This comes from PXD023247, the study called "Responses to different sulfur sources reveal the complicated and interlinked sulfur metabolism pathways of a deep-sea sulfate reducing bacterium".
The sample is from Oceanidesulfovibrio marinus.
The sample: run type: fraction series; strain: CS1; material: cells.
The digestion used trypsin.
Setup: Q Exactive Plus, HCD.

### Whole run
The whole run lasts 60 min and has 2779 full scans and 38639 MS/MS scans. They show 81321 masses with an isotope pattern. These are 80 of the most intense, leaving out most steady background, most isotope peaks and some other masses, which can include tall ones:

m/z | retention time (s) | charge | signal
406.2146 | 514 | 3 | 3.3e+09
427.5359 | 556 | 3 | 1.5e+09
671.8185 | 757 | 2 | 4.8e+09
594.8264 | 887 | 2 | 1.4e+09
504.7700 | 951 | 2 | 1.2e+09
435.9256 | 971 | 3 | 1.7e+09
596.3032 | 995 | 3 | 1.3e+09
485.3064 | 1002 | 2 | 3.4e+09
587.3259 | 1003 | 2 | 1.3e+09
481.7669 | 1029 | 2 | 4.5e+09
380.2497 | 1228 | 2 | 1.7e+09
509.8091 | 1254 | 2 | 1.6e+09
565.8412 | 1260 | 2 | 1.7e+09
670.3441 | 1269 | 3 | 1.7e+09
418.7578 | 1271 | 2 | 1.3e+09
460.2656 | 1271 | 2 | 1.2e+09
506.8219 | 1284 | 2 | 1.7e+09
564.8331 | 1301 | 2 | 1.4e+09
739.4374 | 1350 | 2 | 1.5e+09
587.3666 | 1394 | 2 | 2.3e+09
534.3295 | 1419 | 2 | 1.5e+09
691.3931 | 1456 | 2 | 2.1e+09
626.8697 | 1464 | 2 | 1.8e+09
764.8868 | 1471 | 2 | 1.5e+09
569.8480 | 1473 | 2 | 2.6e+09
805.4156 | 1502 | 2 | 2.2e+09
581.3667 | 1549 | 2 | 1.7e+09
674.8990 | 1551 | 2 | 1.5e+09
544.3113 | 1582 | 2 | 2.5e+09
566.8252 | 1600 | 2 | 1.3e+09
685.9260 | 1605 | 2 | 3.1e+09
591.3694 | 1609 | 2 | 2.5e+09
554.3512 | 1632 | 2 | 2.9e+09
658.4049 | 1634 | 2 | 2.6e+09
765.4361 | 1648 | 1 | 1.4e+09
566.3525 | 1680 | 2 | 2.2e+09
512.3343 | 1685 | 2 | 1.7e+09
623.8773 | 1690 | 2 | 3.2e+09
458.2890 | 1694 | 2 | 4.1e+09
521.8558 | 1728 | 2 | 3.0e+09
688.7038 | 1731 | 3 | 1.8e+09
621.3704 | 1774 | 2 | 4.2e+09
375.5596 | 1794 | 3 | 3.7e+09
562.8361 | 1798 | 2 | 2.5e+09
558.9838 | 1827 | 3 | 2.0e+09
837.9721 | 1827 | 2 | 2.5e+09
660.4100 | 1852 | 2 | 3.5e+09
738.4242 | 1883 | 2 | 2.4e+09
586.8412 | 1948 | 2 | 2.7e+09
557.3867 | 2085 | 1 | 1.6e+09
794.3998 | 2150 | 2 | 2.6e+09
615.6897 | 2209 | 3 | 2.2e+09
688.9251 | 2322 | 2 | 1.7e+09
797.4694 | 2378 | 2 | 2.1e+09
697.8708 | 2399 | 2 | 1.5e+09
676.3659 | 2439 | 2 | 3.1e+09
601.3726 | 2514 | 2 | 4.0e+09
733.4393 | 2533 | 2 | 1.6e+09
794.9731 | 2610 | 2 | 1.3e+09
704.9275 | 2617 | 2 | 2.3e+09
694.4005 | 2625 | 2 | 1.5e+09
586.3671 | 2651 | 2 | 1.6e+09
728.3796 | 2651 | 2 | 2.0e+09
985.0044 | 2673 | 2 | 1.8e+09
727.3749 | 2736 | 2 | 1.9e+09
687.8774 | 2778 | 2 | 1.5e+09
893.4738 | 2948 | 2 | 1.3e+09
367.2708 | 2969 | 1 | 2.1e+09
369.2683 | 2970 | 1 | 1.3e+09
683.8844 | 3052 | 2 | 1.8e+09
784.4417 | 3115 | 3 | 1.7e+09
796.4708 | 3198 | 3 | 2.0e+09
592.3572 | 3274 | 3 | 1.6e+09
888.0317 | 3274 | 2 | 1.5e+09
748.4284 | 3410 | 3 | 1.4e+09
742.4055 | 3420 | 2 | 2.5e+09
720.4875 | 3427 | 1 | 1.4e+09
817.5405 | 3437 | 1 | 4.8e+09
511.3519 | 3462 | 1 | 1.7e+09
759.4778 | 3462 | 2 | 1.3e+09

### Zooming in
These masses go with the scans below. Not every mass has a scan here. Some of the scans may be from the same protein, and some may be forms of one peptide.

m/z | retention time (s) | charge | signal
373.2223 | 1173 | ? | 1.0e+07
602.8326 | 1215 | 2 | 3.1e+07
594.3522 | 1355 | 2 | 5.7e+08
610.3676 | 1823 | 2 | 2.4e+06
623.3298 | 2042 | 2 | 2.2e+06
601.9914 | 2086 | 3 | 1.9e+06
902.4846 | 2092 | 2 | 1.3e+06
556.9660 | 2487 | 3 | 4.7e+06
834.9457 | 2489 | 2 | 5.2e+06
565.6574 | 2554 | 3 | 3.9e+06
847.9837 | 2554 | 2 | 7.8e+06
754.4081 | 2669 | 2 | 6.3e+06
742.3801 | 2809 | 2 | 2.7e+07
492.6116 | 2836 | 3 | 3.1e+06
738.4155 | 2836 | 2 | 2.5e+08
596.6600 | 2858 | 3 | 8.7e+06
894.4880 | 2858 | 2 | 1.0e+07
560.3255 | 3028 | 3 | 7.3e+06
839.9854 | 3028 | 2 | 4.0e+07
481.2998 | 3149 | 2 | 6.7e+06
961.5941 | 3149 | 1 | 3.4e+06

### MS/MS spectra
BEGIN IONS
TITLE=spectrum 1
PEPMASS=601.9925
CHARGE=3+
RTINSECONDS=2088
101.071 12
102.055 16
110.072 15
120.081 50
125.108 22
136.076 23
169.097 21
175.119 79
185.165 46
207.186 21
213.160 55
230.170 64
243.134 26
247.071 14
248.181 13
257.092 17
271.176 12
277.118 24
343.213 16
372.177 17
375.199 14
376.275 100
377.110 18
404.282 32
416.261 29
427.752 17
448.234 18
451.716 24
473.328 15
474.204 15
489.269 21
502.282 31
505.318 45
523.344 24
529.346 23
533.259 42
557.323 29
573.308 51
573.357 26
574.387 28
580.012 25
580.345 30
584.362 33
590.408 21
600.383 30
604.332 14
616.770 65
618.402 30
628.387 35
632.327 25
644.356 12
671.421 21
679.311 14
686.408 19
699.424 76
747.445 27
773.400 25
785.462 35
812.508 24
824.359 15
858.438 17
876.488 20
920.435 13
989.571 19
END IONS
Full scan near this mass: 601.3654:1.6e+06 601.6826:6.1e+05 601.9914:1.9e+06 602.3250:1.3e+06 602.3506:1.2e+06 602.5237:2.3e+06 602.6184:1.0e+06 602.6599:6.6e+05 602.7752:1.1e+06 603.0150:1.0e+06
Assigned peaks:
y1 +R: 175.12
y4 +GAL: 416.26
y5 +L: 529.35
y6 +A: 600.38
y7 +A: 671.42
y8 +N: 785.46
b4: 557.32
b5 +S: 644.36
b6 +E: 773.40
b7 +M[Oxidation]: 920.44
y2-NH3: 271.18
imm(Q): 101.07
imm(E): 102.06
tag ion: 230.17
Assignment: [TMT6plex]-QAGASEM[Oxidation]VNAALGALR, secure, 99%

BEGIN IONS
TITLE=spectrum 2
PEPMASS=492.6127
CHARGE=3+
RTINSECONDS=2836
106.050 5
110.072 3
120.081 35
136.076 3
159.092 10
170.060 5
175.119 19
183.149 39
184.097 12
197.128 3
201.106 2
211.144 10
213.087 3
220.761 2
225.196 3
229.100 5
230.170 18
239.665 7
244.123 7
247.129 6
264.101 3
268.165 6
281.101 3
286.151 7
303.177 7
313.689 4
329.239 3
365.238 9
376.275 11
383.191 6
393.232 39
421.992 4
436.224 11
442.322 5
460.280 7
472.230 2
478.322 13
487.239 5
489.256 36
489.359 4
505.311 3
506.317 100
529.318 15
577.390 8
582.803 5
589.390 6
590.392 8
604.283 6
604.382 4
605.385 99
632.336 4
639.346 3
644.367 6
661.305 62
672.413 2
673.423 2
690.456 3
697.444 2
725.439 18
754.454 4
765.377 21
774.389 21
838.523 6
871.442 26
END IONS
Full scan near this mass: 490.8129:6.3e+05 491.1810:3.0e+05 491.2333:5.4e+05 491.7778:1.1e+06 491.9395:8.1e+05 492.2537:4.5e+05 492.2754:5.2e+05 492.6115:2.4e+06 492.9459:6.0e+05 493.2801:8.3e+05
Assigned peaks:
y1 +R: 175.12
y2 +Q: 303.18
y3 +W: 489.26
y4 +D: 604.28
y5 +G: 661.31
y6 +L: 774.39
y7 +P: 871.44
y7^2+: 436.22
b1 +[TMT6plex]-Y: 393.23
b2 +I: 506.32
b3 +V: 605.39
y2-NH3: 286.15
y3-NH3: 472.23
a1: 365.24
a2: 478.32
a3: 577.39
PL-CO internal: 183.15
VP internal: 197.13
PL internal: 211.14
PLG internal: 268.17
PLGD internal: 383.19
imm(Y): 136.08
imm(W): 159.09
tag ion: 230.17
Assignment: [TMT6plex]-YIVPLGDWQR, secure, 99%

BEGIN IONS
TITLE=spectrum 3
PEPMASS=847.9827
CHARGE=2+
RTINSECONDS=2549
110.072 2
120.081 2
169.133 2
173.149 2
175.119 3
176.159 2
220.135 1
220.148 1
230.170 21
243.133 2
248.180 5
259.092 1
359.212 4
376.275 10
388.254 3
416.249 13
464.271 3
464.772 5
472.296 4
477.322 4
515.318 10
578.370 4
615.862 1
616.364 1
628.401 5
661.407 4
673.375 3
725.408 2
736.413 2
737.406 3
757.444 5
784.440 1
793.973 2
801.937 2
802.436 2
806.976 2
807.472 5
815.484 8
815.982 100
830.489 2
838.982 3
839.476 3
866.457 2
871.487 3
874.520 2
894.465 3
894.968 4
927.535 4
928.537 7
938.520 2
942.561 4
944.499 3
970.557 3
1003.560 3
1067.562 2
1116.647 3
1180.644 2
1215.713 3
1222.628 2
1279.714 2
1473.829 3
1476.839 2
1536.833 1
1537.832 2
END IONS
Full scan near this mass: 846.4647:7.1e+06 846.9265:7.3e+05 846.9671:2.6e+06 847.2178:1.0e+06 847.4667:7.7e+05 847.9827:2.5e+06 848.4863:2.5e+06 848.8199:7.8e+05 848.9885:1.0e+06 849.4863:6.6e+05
Assigned peaks:
y1 +K[TMT6plex]: 376.28
y2 +T: 477.32
y3 +T: 578.37
y4 +M[Oxidation]: 725.41
y6 +NV: 938.52
y7 +E: 1067.56
y8 +L: 1180.64
y9 +V: 1279.71
b1 +[TMT6plex]-W: 416.25
b2 +V: 515.32
b3 +L: 628.40
b4 +E: 757.44
b5 +N: 871.49
b6 +V: 970.56
y4-CH4SO: 661.41
y6-CH4SO: 874.52
y7-CH4SO: 1003.56
y8-CH4SO: 1116.65
y9-CH4SO: 1215.71
a1: 388.25
a6: 942.56
prec-CH4SO^2+: 815.98
prec-H2O^2+: 838.98
prec-NH3^2+: 839.48
tag ion: 230.17
Assignment: [TMT6plex]-WVLENVM[Oxidation]TTK[TMT6plex], secure, 99%

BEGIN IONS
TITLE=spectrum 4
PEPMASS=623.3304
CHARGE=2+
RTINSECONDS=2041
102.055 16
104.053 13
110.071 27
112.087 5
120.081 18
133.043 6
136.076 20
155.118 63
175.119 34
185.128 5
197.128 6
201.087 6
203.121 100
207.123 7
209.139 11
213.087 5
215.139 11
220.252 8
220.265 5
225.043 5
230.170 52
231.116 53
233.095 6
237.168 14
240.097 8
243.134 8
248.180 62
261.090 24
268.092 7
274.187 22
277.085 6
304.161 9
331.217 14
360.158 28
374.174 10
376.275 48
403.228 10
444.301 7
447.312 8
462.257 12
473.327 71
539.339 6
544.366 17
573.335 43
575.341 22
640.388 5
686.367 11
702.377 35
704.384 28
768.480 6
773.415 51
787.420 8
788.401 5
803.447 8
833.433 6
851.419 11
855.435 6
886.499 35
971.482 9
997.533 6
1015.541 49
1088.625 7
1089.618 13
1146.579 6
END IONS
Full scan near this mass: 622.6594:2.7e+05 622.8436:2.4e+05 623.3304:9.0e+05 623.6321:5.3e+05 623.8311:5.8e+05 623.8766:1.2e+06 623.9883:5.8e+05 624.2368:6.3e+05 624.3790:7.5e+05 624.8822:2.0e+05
Assigned peaks:
y1 +R: 175.12
y2 +E: 304.16
y3 +V: 403.23
y5 +GL: 573.34
y6 +E: 702.38
y7 +A: 773.42
y8 +L: 886.50
y9 +E: 1015.54
y10 +M: 1146.58
b2 +VM: 231.12
b3 +E: 360.16
y9-H2O: 997.53
a2: 203.12
MEL internal: 374.17
imm(E): 102.06
imm(M): 104.05
imm(R-NH3): 112.09
Assignment: VMELAEGLVER, secure, 99%

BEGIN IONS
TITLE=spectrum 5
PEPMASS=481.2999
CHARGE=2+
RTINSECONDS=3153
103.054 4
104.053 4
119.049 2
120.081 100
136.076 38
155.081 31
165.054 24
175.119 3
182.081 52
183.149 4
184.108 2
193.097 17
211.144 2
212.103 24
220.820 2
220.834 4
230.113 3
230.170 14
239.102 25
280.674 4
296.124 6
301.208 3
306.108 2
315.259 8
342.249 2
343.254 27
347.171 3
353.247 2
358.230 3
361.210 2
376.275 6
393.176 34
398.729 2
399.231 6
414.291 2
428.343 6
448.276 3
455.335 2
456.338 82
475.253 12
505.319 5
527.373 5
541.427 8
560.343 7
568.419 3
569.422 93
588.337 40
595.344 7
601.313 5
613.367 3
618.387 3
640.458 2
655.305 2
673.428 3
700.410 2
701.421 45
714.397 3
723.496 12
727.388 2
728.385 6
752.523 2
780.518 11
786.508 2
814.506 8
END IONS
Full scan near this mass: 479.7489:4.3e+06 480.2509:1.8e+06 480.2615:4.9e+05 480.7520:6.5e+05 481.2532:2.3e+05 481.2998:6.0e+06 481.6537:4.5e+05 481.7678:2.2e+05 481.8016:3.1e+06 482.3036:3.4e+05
Assigned peaks:
y1 +Y: 182.08
y2 +G: 239.10
y3 +G: 296.12
y4 +P: 393.18
b1 +[TMT6plex]-L: 343.25
b2 +L: 456.34
b3 +L: 569.42
b5 +PG: 723.50
b6 +G: 780.52
a1: 315.26
a2: 428.34
a3: 541.43
a6: 752.52
PG internal: 155.08
LP-CO internal: 183.15
LP internal: 211.14
PGG internal: 212.10
imm(Y): 136.08
tag ion: 230.17
Assignment: [TMT6plex]-LLLPGGY, secure, 99%

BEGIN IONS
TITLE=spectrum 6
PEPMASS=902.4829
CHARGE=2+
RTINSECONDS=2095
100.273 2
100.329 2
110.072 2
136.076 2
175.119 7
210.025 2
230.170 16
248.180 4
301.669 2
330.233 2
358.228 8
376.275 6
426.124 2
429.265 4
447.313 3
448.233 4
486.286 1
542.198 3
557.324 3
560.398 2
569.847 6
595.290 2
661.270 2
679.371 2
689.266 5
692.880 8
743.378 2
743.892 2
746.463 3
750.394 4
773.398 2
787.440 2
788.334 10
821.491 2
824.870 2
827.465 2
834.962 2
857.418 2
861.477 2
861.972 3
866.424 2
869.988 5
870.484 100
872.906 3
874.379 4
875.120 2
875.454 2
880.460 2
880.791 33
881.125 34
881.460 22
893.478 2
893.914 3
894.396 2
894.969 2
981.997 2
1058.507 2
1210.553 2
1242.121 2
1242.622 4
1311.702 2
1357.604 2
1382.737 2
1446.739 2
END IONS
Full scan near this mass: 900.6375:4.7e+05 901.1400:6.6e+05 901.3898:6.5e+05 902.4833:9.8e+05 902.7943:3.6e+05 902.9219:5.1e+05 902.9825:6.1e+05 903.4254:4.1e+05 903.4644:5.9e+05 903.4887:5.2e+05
Same neutral mass as scan 1, in a different charge state and at about the same time. Shared peaks include scan 1's b4, b6 and y1.
Assigned peaks:
y1 +R: 175.12
y15: 1446.74
b1 +[TMT6plex]-Q: 358.23
b2 +A: 429.27
b3 +G: 486.29
b4 +A: 557.32
b6 +SE: 773.40
y14-CH4SO: 1311.70
y15-CH4SO: 1382.74
a1: 330.23
prec-CH4SO^2+: 870.48
prec-H2O^2+: 893.48
tag ion: 230.17
Assignment: [TMT6plex]-QAGASEM[Oxidation]VNAALGALR, favoured, 70%

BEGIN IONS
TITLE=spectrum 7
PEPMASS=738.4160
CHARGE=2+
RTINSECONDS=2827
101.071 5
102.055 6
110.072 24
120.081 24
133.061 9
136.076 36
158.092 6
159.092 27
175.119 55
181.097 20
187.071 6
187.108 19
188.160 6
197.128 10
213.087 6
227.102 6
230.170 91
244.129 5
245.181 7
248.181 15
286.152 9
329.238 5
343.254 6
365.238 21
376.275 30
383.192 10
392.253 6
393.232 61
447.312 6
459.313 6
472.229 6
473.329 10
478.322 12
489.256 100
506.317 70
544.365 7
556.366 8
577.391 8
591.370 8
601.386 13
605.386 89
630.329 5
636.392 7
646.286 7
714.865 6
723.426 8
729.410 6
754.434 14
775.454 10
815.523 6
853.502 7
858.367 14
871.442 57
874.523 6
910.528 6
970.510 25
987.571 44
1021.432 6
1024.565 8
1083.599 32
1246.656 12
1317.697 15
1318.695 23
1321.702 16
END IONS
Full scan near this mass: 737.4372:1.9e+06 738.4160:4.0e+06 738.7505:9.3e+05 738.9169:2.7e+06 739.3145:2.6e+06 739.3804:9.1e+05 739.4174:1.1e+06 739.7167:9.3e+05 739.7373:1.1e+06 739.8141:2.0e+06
The same neutral mass as scan 2, at another charge and at about the same time. Shared peaks include that scan's b1, b2, b3, y1, y3 and y7.
Assigned peaks:
y1 +R: 175.12
y3 +WQ: 489.26
y7: 871.44
y8 +V: 970.51
y9 +I: 1083.60
b1 +[TMT6plex]-Y: 393.23
b2 +I: 506.32
b3 +V: 605.39
b5 +PL: 815.52
b7 +GD: 987.57
y1-NH3: 158.09
y2-NH3: 286.15
y3-NH3: 472.23
a1: 365.24
a2: 478.32
a3: 577.39
prec-H2O^2+: 729.41
VP internal: 197.13
PLGD internal: 383.19
imm(Q): 101.07
imm(Y): 136.08
imm(W): 159.09
tag ion: 230.17
Assignment: [TMT6plex]-YIVPLGDWQR, secure, 99%

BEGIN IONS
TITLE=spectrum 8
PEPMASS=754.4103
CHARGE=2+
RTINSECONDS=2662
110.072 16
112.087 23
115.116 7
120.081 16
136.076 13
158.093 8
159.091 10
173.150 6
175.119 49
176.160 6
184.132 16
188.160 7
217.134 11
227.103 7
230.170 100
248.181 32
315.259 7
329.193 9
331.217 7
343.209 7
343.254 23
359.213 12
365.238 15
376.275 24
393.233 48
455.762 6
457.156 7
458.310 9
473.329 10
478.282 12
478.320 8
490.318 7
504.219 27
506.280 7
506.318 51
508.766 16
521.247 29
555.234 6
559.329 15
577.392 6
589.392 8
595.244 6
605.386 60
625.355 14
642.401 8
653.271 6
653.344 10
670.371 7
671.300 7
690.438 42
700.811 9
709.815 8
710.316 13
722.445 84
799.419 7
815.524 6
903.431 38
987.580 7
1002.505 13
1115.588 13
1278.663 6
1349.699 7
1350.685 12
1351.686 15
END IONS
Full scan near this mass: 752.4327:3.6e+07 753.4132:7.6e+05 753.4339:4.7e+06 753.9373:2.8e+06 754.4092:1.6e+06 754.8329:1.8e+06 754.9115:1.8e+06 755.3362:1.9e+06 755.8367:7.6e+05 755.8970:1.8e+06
Compared with scan 7, this peptide measures about 31.99 Da heavier. Recurring here: scan 7's b1, b2, b3, b5, b7 and y1. Moved by the same mass: that scan's y3 to 521.25, y7 to 903.43, y8 to 1002.51, y9 to 1115.59.
Assigned peaks:
y1 +R: 175.12
y3 +W[Dioxidation]Q: 521.25
y7: 903.43
y8 +V: 1002.51
y9 +I: 1115.59
b1 +[TMT6plex]-Y: 393.23
b2 +I: 506.32
b3 +V: 605.39
b5 +PL: 815.52
b7 +GD: 987.58
y1-NH3: 158.09
y3-NH3: 504.22
a1: 365.24
a2: 478.32
a3: 577.39
imm(R-NH3): 112.09
imm(Y): 136.08
imm(W): 159.09
tag ion: 230.17
Assignment: [TMT6plex]-YIVPLGDW[Dioxidation]QR, probable, 85%

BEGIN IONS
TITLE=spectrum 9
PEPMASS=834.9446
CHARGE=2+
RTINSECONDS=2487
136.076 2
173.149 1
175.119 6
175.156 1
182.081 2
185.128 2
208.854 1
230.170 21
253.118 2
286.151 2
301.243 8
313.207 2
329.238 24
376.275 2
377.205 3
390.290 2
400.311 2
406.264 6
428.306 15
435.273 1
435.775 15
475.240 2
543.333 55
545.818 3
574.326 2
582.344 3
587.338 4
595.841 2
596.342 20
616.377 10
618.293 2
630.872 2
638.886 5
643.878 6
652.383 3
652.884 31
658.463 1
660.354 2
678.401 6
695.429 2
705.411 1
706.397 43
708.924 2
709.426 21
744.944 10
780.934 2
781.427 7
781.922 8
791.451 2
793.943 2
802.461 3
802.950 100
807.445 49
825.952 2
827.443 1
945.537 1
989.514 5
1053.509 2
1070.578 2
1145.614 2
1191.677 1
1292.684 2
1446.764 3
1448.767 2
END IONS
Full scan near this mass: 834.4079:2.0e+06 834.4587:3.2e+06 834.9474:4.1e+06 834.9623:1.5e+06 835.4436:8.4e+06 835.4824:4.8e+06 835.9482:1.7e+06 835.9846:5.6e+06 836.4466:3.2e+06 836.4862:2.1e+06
Assigned peaks:
y1 +R: 175.12
y5: 616.38
y8 +TLD: 945.54
y10 +AE: 1145.61
y11 +F: 1292.68
b1 +[TMT6plex]-M[Oxidation]: 377.21
b7: 1053.51
y2-NH3: 286.15
b4-CH4SO: 660.35
b7-CH4SO: 989.51
prec-CH4SO^2+: 802.95
tag ion: 230.17
Assignment: [TMT6plex]-M[Oxidation]FAETLDVTLQR, favoured, 65%

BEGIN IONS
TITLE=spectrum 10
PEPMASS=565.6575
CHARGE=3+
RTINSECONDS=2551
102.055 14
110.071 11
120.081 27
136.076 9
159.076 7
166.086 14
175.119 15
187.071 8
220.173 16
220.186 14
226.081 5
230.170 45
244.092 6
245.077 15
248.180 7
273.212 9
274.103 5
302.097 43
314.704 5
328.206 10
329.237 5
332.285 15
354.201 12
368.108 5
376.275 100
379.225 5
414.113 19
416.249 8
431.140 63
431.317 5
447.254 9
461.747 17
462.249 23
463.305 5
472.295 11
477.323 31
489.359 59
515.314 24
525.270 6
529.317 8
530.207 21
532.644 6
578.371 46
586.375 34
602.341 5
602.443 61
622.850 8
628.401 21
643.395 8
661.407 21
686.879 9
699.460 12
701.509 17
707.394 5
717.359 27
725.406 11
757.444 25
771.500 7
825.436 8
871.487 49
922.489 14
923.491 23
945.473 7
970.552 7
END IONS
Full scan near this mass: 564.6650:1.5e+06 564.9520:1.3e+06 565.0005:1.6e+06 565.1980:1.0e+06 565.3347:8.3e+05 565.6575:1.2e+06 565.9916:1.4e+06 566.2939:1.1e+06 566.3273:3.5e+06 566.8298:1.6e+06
The same neutral mass as scan 3, in a different charge state and at about the same time. The peaks in common include that scan's b3, b4, b5, b6, y1, y2, y3 and y4.
Assigned peaks:
y1 +K[TMT6plex]: 376.28
y2 +T: 477.32
y3 +T: 578.37
y4 +M[Oxidation]: 725.41
b1 +[TMT6plex]-W: 416.25
b2 +V: 515.31
b3 +L: 628.40
b4 +E: 757.44
b5 +N: 871.49
b6 +V: 970.55
y4-CH4SO: 661.41
y4-H2O: 707.39
y4-H2O^2+: 354.20
imm(E): 102.06
tag ion: 230.17
Assignment: [TMT6plex]-WVLENVM[Oxidation]TTK[TMT6plex], secure, 99%

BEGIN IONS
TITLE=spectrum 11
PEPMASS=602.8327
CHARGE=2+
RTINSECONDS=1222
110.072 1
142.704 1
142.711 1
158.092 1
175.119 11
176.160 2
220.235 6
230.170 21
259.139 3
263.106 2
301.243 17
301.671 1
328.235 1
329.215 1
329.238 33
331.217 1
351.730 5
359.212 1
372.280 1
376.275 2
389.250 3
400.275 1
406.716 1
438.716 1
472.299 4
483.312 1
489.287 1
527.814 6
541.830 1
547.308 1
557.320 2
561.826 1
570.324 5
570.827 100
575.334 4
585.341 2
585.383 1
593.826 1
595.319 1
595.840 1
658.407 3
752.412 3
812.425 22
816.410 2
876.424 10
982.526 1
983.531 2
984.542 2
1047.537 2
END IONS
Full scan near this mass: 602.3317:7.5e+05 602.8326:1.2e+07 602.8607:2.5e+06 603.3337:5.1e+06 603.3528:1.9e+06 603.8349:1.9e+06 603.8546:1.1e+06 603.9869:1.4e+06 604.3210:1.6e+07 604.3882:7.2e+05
Assigned peaks:
y1 +R: 175.12
y3 +LT: 389.25
y8: 876.42
y8^2+: 438.72
b1 +[TMT6plex]-V: 329.24
b3 +PG: 483.31
b6 +GM[Oxidation]E: 816.41
y1-NH3: 158.09
y2-NH3: 259.14
y8-CH4SO: 812.43
y8-CH4SO^2+: 406.72
b6-CH4SO: 752.41
a1: 301.24
prec-CH4SO^2+: 570.83
prec-H2O^2+: 593.83
tag ion: 230.17
Assignment: [TMT6plex]-VPGGM[Oxidation]ELTR, secure, 98%

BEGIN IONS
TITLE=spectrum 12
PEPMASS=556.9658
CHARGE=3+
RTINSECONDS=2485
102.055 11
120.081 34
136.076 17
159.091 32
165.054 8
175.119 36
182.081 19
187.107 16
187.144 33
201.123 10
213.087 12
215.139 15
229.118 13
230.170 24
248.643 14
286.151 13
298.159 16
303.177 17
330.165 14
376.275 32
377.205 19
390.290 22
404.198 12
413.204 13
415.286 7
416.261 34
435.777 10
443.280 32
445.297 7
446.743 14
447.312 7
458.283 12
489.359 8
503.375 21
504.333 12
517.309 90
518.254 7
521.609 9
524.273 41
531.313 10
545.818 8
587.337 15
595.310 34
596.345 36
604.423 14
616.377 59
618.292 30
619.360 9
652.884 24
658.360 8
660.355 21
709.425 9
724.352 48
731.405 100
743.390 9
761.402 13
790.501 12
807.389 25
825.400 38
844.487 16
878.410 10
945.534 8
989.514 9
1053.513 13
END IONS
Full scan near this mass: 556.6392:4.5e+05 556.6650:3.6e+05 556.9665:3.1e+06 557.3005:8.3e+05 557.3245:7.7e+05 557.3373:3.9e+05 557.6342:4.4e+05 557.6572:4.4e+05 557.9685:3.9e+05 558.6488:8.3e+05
Assigned peaks:
y1 +R: 175.12
y2 +Q: 303.18
y3 +L: 416.26
y4 +T: 517.31
y5 +V: 616.38
y6 +D: 731.41
y7 +L: 844.49
y8 +T: 945.53
b1 +[TMT6plex]-M[Oxidation]: 377.21
b2 +F: 524.27
b3 +A: 595.31
b4 +E: 724.35
b5 +T: 825.40
b7 +LD: 1053.51
y2-NH3: 286.15
b3-CH4SO: 531.31
b4-CH4SO: 660.36
b5-CH4SO: 761.40
b5-H2O: 807.39
b7-CH4SO: 989.51
TL-CO internal: 187.14
VT internal: 201.12
TL internal: 215.14
LD internal: 229.12
TLD internal: 330.17
imm(E): 102.06
imm(F): 120.08
tag ion: 230.17
Assignment: [TMT6plex]-M[Oxidation]FAETLDVTLQR, secure, 99%

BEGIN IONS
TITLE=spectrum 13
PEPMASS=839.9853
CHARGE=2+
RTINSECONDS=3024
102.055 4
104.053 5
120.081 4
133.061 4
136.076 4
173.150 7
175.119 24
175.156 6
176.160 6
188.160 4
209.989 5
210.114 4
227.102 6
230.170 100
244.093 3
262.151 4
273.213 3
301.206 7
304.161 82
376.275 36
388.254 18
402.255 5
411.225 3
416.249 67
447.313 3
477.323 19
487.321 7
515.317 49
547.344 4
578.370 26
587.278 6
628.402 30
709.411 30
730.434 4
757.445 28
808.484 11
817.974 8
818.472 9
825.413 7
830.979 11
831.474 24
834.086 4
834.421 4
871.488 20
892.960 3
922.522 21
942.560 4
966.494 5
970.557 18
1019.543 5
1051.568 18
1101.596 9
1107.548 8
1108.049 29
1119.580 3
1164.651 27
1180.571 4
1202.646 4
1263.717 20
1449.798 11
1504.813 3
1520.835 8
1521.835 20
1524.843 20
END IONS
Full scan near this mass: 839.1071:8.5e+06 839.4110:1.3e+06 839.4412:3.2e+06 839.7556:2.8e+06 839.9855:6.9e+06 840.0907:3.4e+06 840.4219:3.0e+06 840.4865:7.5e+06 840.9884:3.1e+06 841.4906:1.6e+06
Relative to scan 10, the neutral mass is about 15.99 Da lighter. Recurring here: scan 10's b2, b3, b4, b5, b6, y1, y2 and y3. Shifted by that mass: that scan's y4 to 709.41.
Assigned peaks:
y1 +K[TMT6plex]: 376.28
y2 +T: 477.32
y3 +T: 578.37
y4 +M: 709.41
y5 +V: 808.48
y6 +N: 922.52
y7 +E: 1051.57
y8 +L: 1164.65
y9 +V: 1263.72
b1 +[TMT6plex]-W: 416.25
b2 +V: 515.32
b3 +L: 628.40
b4 +E: 757.45
b5 +N: 871.49
b6 +V: 970.56
b7 +M: 1101.60
b8 +T: 1202.65
a1: 388.25
a2: 487.32
a6: 942.56
prec-H2O^2+: 830.98
prec-NH3^2+: 831.47
EN internal: 244.09
imm(E): 102.06
imm(M): 104.05
tag ion: 230.17
Assignment: [TMT6plex]-WVLENVMTTK[TMT6plex], secure, 99%

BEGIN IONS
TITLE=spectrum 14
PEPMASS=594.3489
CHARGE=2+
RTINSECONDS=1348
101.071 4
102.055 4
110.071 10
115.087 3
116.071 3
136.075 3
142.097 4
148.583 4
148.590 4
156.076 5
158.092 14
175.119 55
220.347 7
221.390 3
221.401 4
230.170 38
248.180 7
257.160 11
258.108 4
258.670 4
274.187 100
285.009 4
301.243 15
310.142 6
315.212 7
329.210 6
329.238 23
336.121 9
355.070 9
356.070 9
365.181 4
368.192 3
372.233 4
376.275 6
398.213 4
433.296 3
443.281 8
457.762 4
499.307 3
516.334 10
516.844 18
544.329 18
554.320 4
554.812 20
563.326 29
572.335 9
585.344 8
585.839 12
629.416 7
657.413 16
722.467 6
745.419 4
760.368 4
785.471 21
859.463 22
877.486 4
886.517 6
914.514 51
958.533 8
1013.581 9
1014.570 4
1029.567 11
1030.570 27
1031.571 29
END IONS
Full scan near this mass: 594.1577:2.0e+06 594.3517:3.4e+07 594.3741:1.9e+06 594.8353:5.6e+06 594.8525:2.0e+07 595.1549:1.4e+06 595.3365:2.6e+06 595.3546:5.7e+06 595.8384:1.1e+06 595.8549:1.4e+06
Assigned peaks:
y1 +R: 175.12
y2 +V: 274.19
y6: 745.42
y7 +N: 859.46
b1 +[TMT6plex]-V: 329.24
b2 +N: 443.28
b3 +T: 544.33
b4 +L: 657.41
b5 +Q: 785.47
b6 +E: 914.51
b7 +V: 1013.58
y1-NH3: 158.09
y2-NH3: 257.16
a1: 301.24
a3: 516.33
a4: 629.42
a6: 886.52
prec-H2O^2+: 585.34
prec-NH3^2+: 585.84
QE internal: 258.11
imm(Q): 101.07
imm(E): 102.06
tag ion: 230.17
Assignment: [TMT6plex]-VNTLQEVR, probable, 90%

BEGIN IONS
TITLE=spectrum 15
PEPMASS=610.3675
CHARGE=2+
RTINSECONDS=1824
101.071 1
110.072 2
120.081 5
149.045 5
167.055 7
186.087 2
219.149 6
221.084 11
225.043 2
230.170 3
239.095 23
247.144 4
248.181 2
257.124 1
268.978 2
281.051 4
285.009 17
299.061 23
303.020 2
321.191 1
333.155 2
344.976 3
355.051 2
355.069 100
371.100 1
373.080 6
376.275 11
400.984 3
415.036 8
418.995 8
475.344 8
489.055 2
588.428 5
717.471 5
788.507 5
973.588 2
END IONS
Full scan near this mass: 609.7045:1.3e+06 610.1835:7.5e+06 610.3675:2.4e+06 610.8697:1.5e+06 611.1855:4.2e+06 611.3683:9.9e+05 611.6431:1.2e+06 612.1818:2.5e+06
Assigned peaks:
y1 +K[TMT6plex]: 376.28
y2 +V: 475.34
y3 +L: 588.43
y4 +E: 717.47
y5 +A: 788.51
y7 +GQ: 973.59
b2 +VF: 247.14
a2: 219.15
imm(Q): 101.07
imm(F): 120.08
tag ion: 230.17
Assignment: VFGQAELVK[TMT6plex], secure, 99%

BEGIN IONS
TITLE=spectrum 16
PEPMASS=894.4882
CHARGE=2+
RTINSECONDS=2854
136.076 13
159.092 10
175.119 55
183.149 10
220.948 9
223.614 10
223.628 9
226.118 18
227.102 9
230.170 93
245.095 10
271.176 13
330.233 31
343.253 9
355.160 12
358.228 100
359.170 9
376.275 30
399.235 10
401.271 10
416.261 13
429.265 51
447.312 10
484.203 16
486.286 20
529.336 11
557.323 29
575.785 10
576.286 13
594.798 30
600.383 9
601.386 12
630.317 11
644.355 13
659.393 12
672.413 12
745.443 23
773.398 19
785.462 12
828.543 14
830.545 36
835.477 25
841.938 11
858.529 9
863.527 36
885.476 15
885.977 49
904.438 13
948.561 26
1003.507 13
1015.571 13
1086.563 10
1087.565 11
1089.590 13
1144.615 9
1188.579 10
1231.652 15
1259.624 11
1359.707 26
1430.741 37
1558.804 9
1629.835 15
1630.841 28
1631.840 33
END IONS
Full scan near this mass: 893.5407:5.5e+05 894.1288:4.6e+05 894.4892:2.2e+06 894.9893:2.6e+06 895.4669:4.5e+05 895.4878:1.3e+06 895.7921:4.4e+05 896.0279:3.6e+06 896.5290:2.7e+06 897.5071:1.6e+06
Against scan 1, the neutral mass is about 15.99 Da lighter. The peaks in common include scan 1's b4, b5, b6, y1, y4, y6 and y8. Shifted by that mass: scan 1's b7 to 904.44.
Assigned peaks:
y1 +R: 175.12
y4 +GAL: 416.26
y6 +AL: 600.38
y8 +NA: 785.46
y10 +MV: 1015.57
y11 +E: 1144.62
y12 +S: 1231.65
y14 +GA: 1359.71
y15 +A: 1430.74
b1 +[TMT6plex]-Q: 358.23
b2 +A: 429.27
b3 +G: 486.29
b4 +A: 557.32
b5 +S: 644.36
b6 +E: 773.40
b7 +M: 904.44
b8 +V: 1003.51
b10 +NA: 1188.58
b11 +A: 1259.62
y2-NH3: 271.18
y4-NH3: 399.24
a1: 330.23
a2: 401.27
prec-H2O^2+: 885.48
prec-NH3^2+: 885.98
tag ion: 230.17
Assignment: [TMT6plex]-QAGASEMVNAALGALR, secure, 99%

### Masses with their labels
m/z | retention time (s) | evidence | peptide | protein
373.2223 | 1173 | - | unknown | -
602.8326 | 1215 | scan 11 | [TMT6plex]-VPGGM[Oxidation]ELTR | aspS
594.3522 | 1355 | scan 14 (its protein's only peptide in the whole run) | [TMT6plex]-VNTLQEVR | Ubiquinone/menaquinone biosynthesis methyltransferase UbiE (A0A6P1ZI27) (rests on one peptide)
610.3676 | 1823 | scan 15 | VFGQAELVK[TMT6plex] | aspS
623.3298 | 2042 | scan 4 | VMELAEGLVER | aspS
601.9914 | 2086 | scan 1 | [TMT6plex]-QAGASEM[Oxidation]VNAALGALR | aspS
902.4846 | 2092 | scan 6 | [TMT6plex]-QAGASEM[Oxidation]VNAALGALR (uncertain) | aspS, if the peptide is right
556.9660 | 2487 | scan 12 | [TMT6plex]-M[Oxidation]FAETLDVTLQR | aspS
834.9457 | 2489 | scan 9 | [TMT6plex]-M[Oxidation]FAETLDVTLQR (uncertain) | aspS, if the peptide is right
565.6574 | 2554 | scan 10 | [TMT6plex]-WVLENVM[Oxidation]TTK[TMT6plex] | Class I SAM-dependent methyltransferase (A0A6P1ZP06)
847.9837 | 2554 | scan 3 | [TMT6plex]-WVLENVM[Oxidation]TTK[TMT6plex] | Class I SAM-dependent methyltransferase (A0A6P1ZP06)
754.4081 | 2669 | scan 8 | [TMT6plex]-YIVPLGDW[Dioxidation]QR | aspS
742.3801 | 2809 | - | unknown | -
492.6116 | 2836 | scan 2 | [TMT6plex]-YIVPLGDWQR | aspS
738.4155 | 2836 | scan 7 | [TMT6plex]-YIVPLGDWQR | aspS
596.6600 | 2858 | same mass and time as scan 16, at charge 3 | [TMT6plex]-QAGASEMVNAALGALR | aspS
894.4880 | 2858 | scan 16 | [TMT6plex]-QAGASEMVNAALGALR | aspS
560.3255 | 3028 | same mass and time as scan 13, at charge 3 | [TMT6plex]-WVLENVMTTK[TMT6plex] | Class I SAM-dependent methyltransferase (A0A6P1ZP06)
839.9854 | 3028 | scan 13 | [TMT6plex]-WVLENVMTTK[TMT6plex] | Class I SAM-dependent methyltransferase (A0A6P1ZP06)
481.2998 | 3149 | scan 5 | [TMT6plex]-LLLPGGY | Class I SAM-dependent methyltransferase (A0A6P1ZP06)
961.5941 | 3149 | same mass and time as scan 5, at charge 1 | [TMT6plex]-LLLPGGY | Class I SAM-dependent methyltransferase (A0A6P1ZP06)

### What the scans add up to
- Scans 1, 2, 4, 7, 8, 11, 12, 15 and 16: 6 peptides of Aspartate--tRNA(Asp/Asn) ligase (aspS, A0A6P1ZJT6). These scans cover residues 20-29, 274-296, 337-345, 349-357 and 416-431 of its 613 residues. Scans 6 and 9 may belong here too.
- Scans 3, 5, 10 and 13: 2 peptides of Class I SAM-dependent methyltransferase (DQK91_05480, A0A6P1ZP06). These scans cover residues 134-140 and 152-161 of its 219 residues.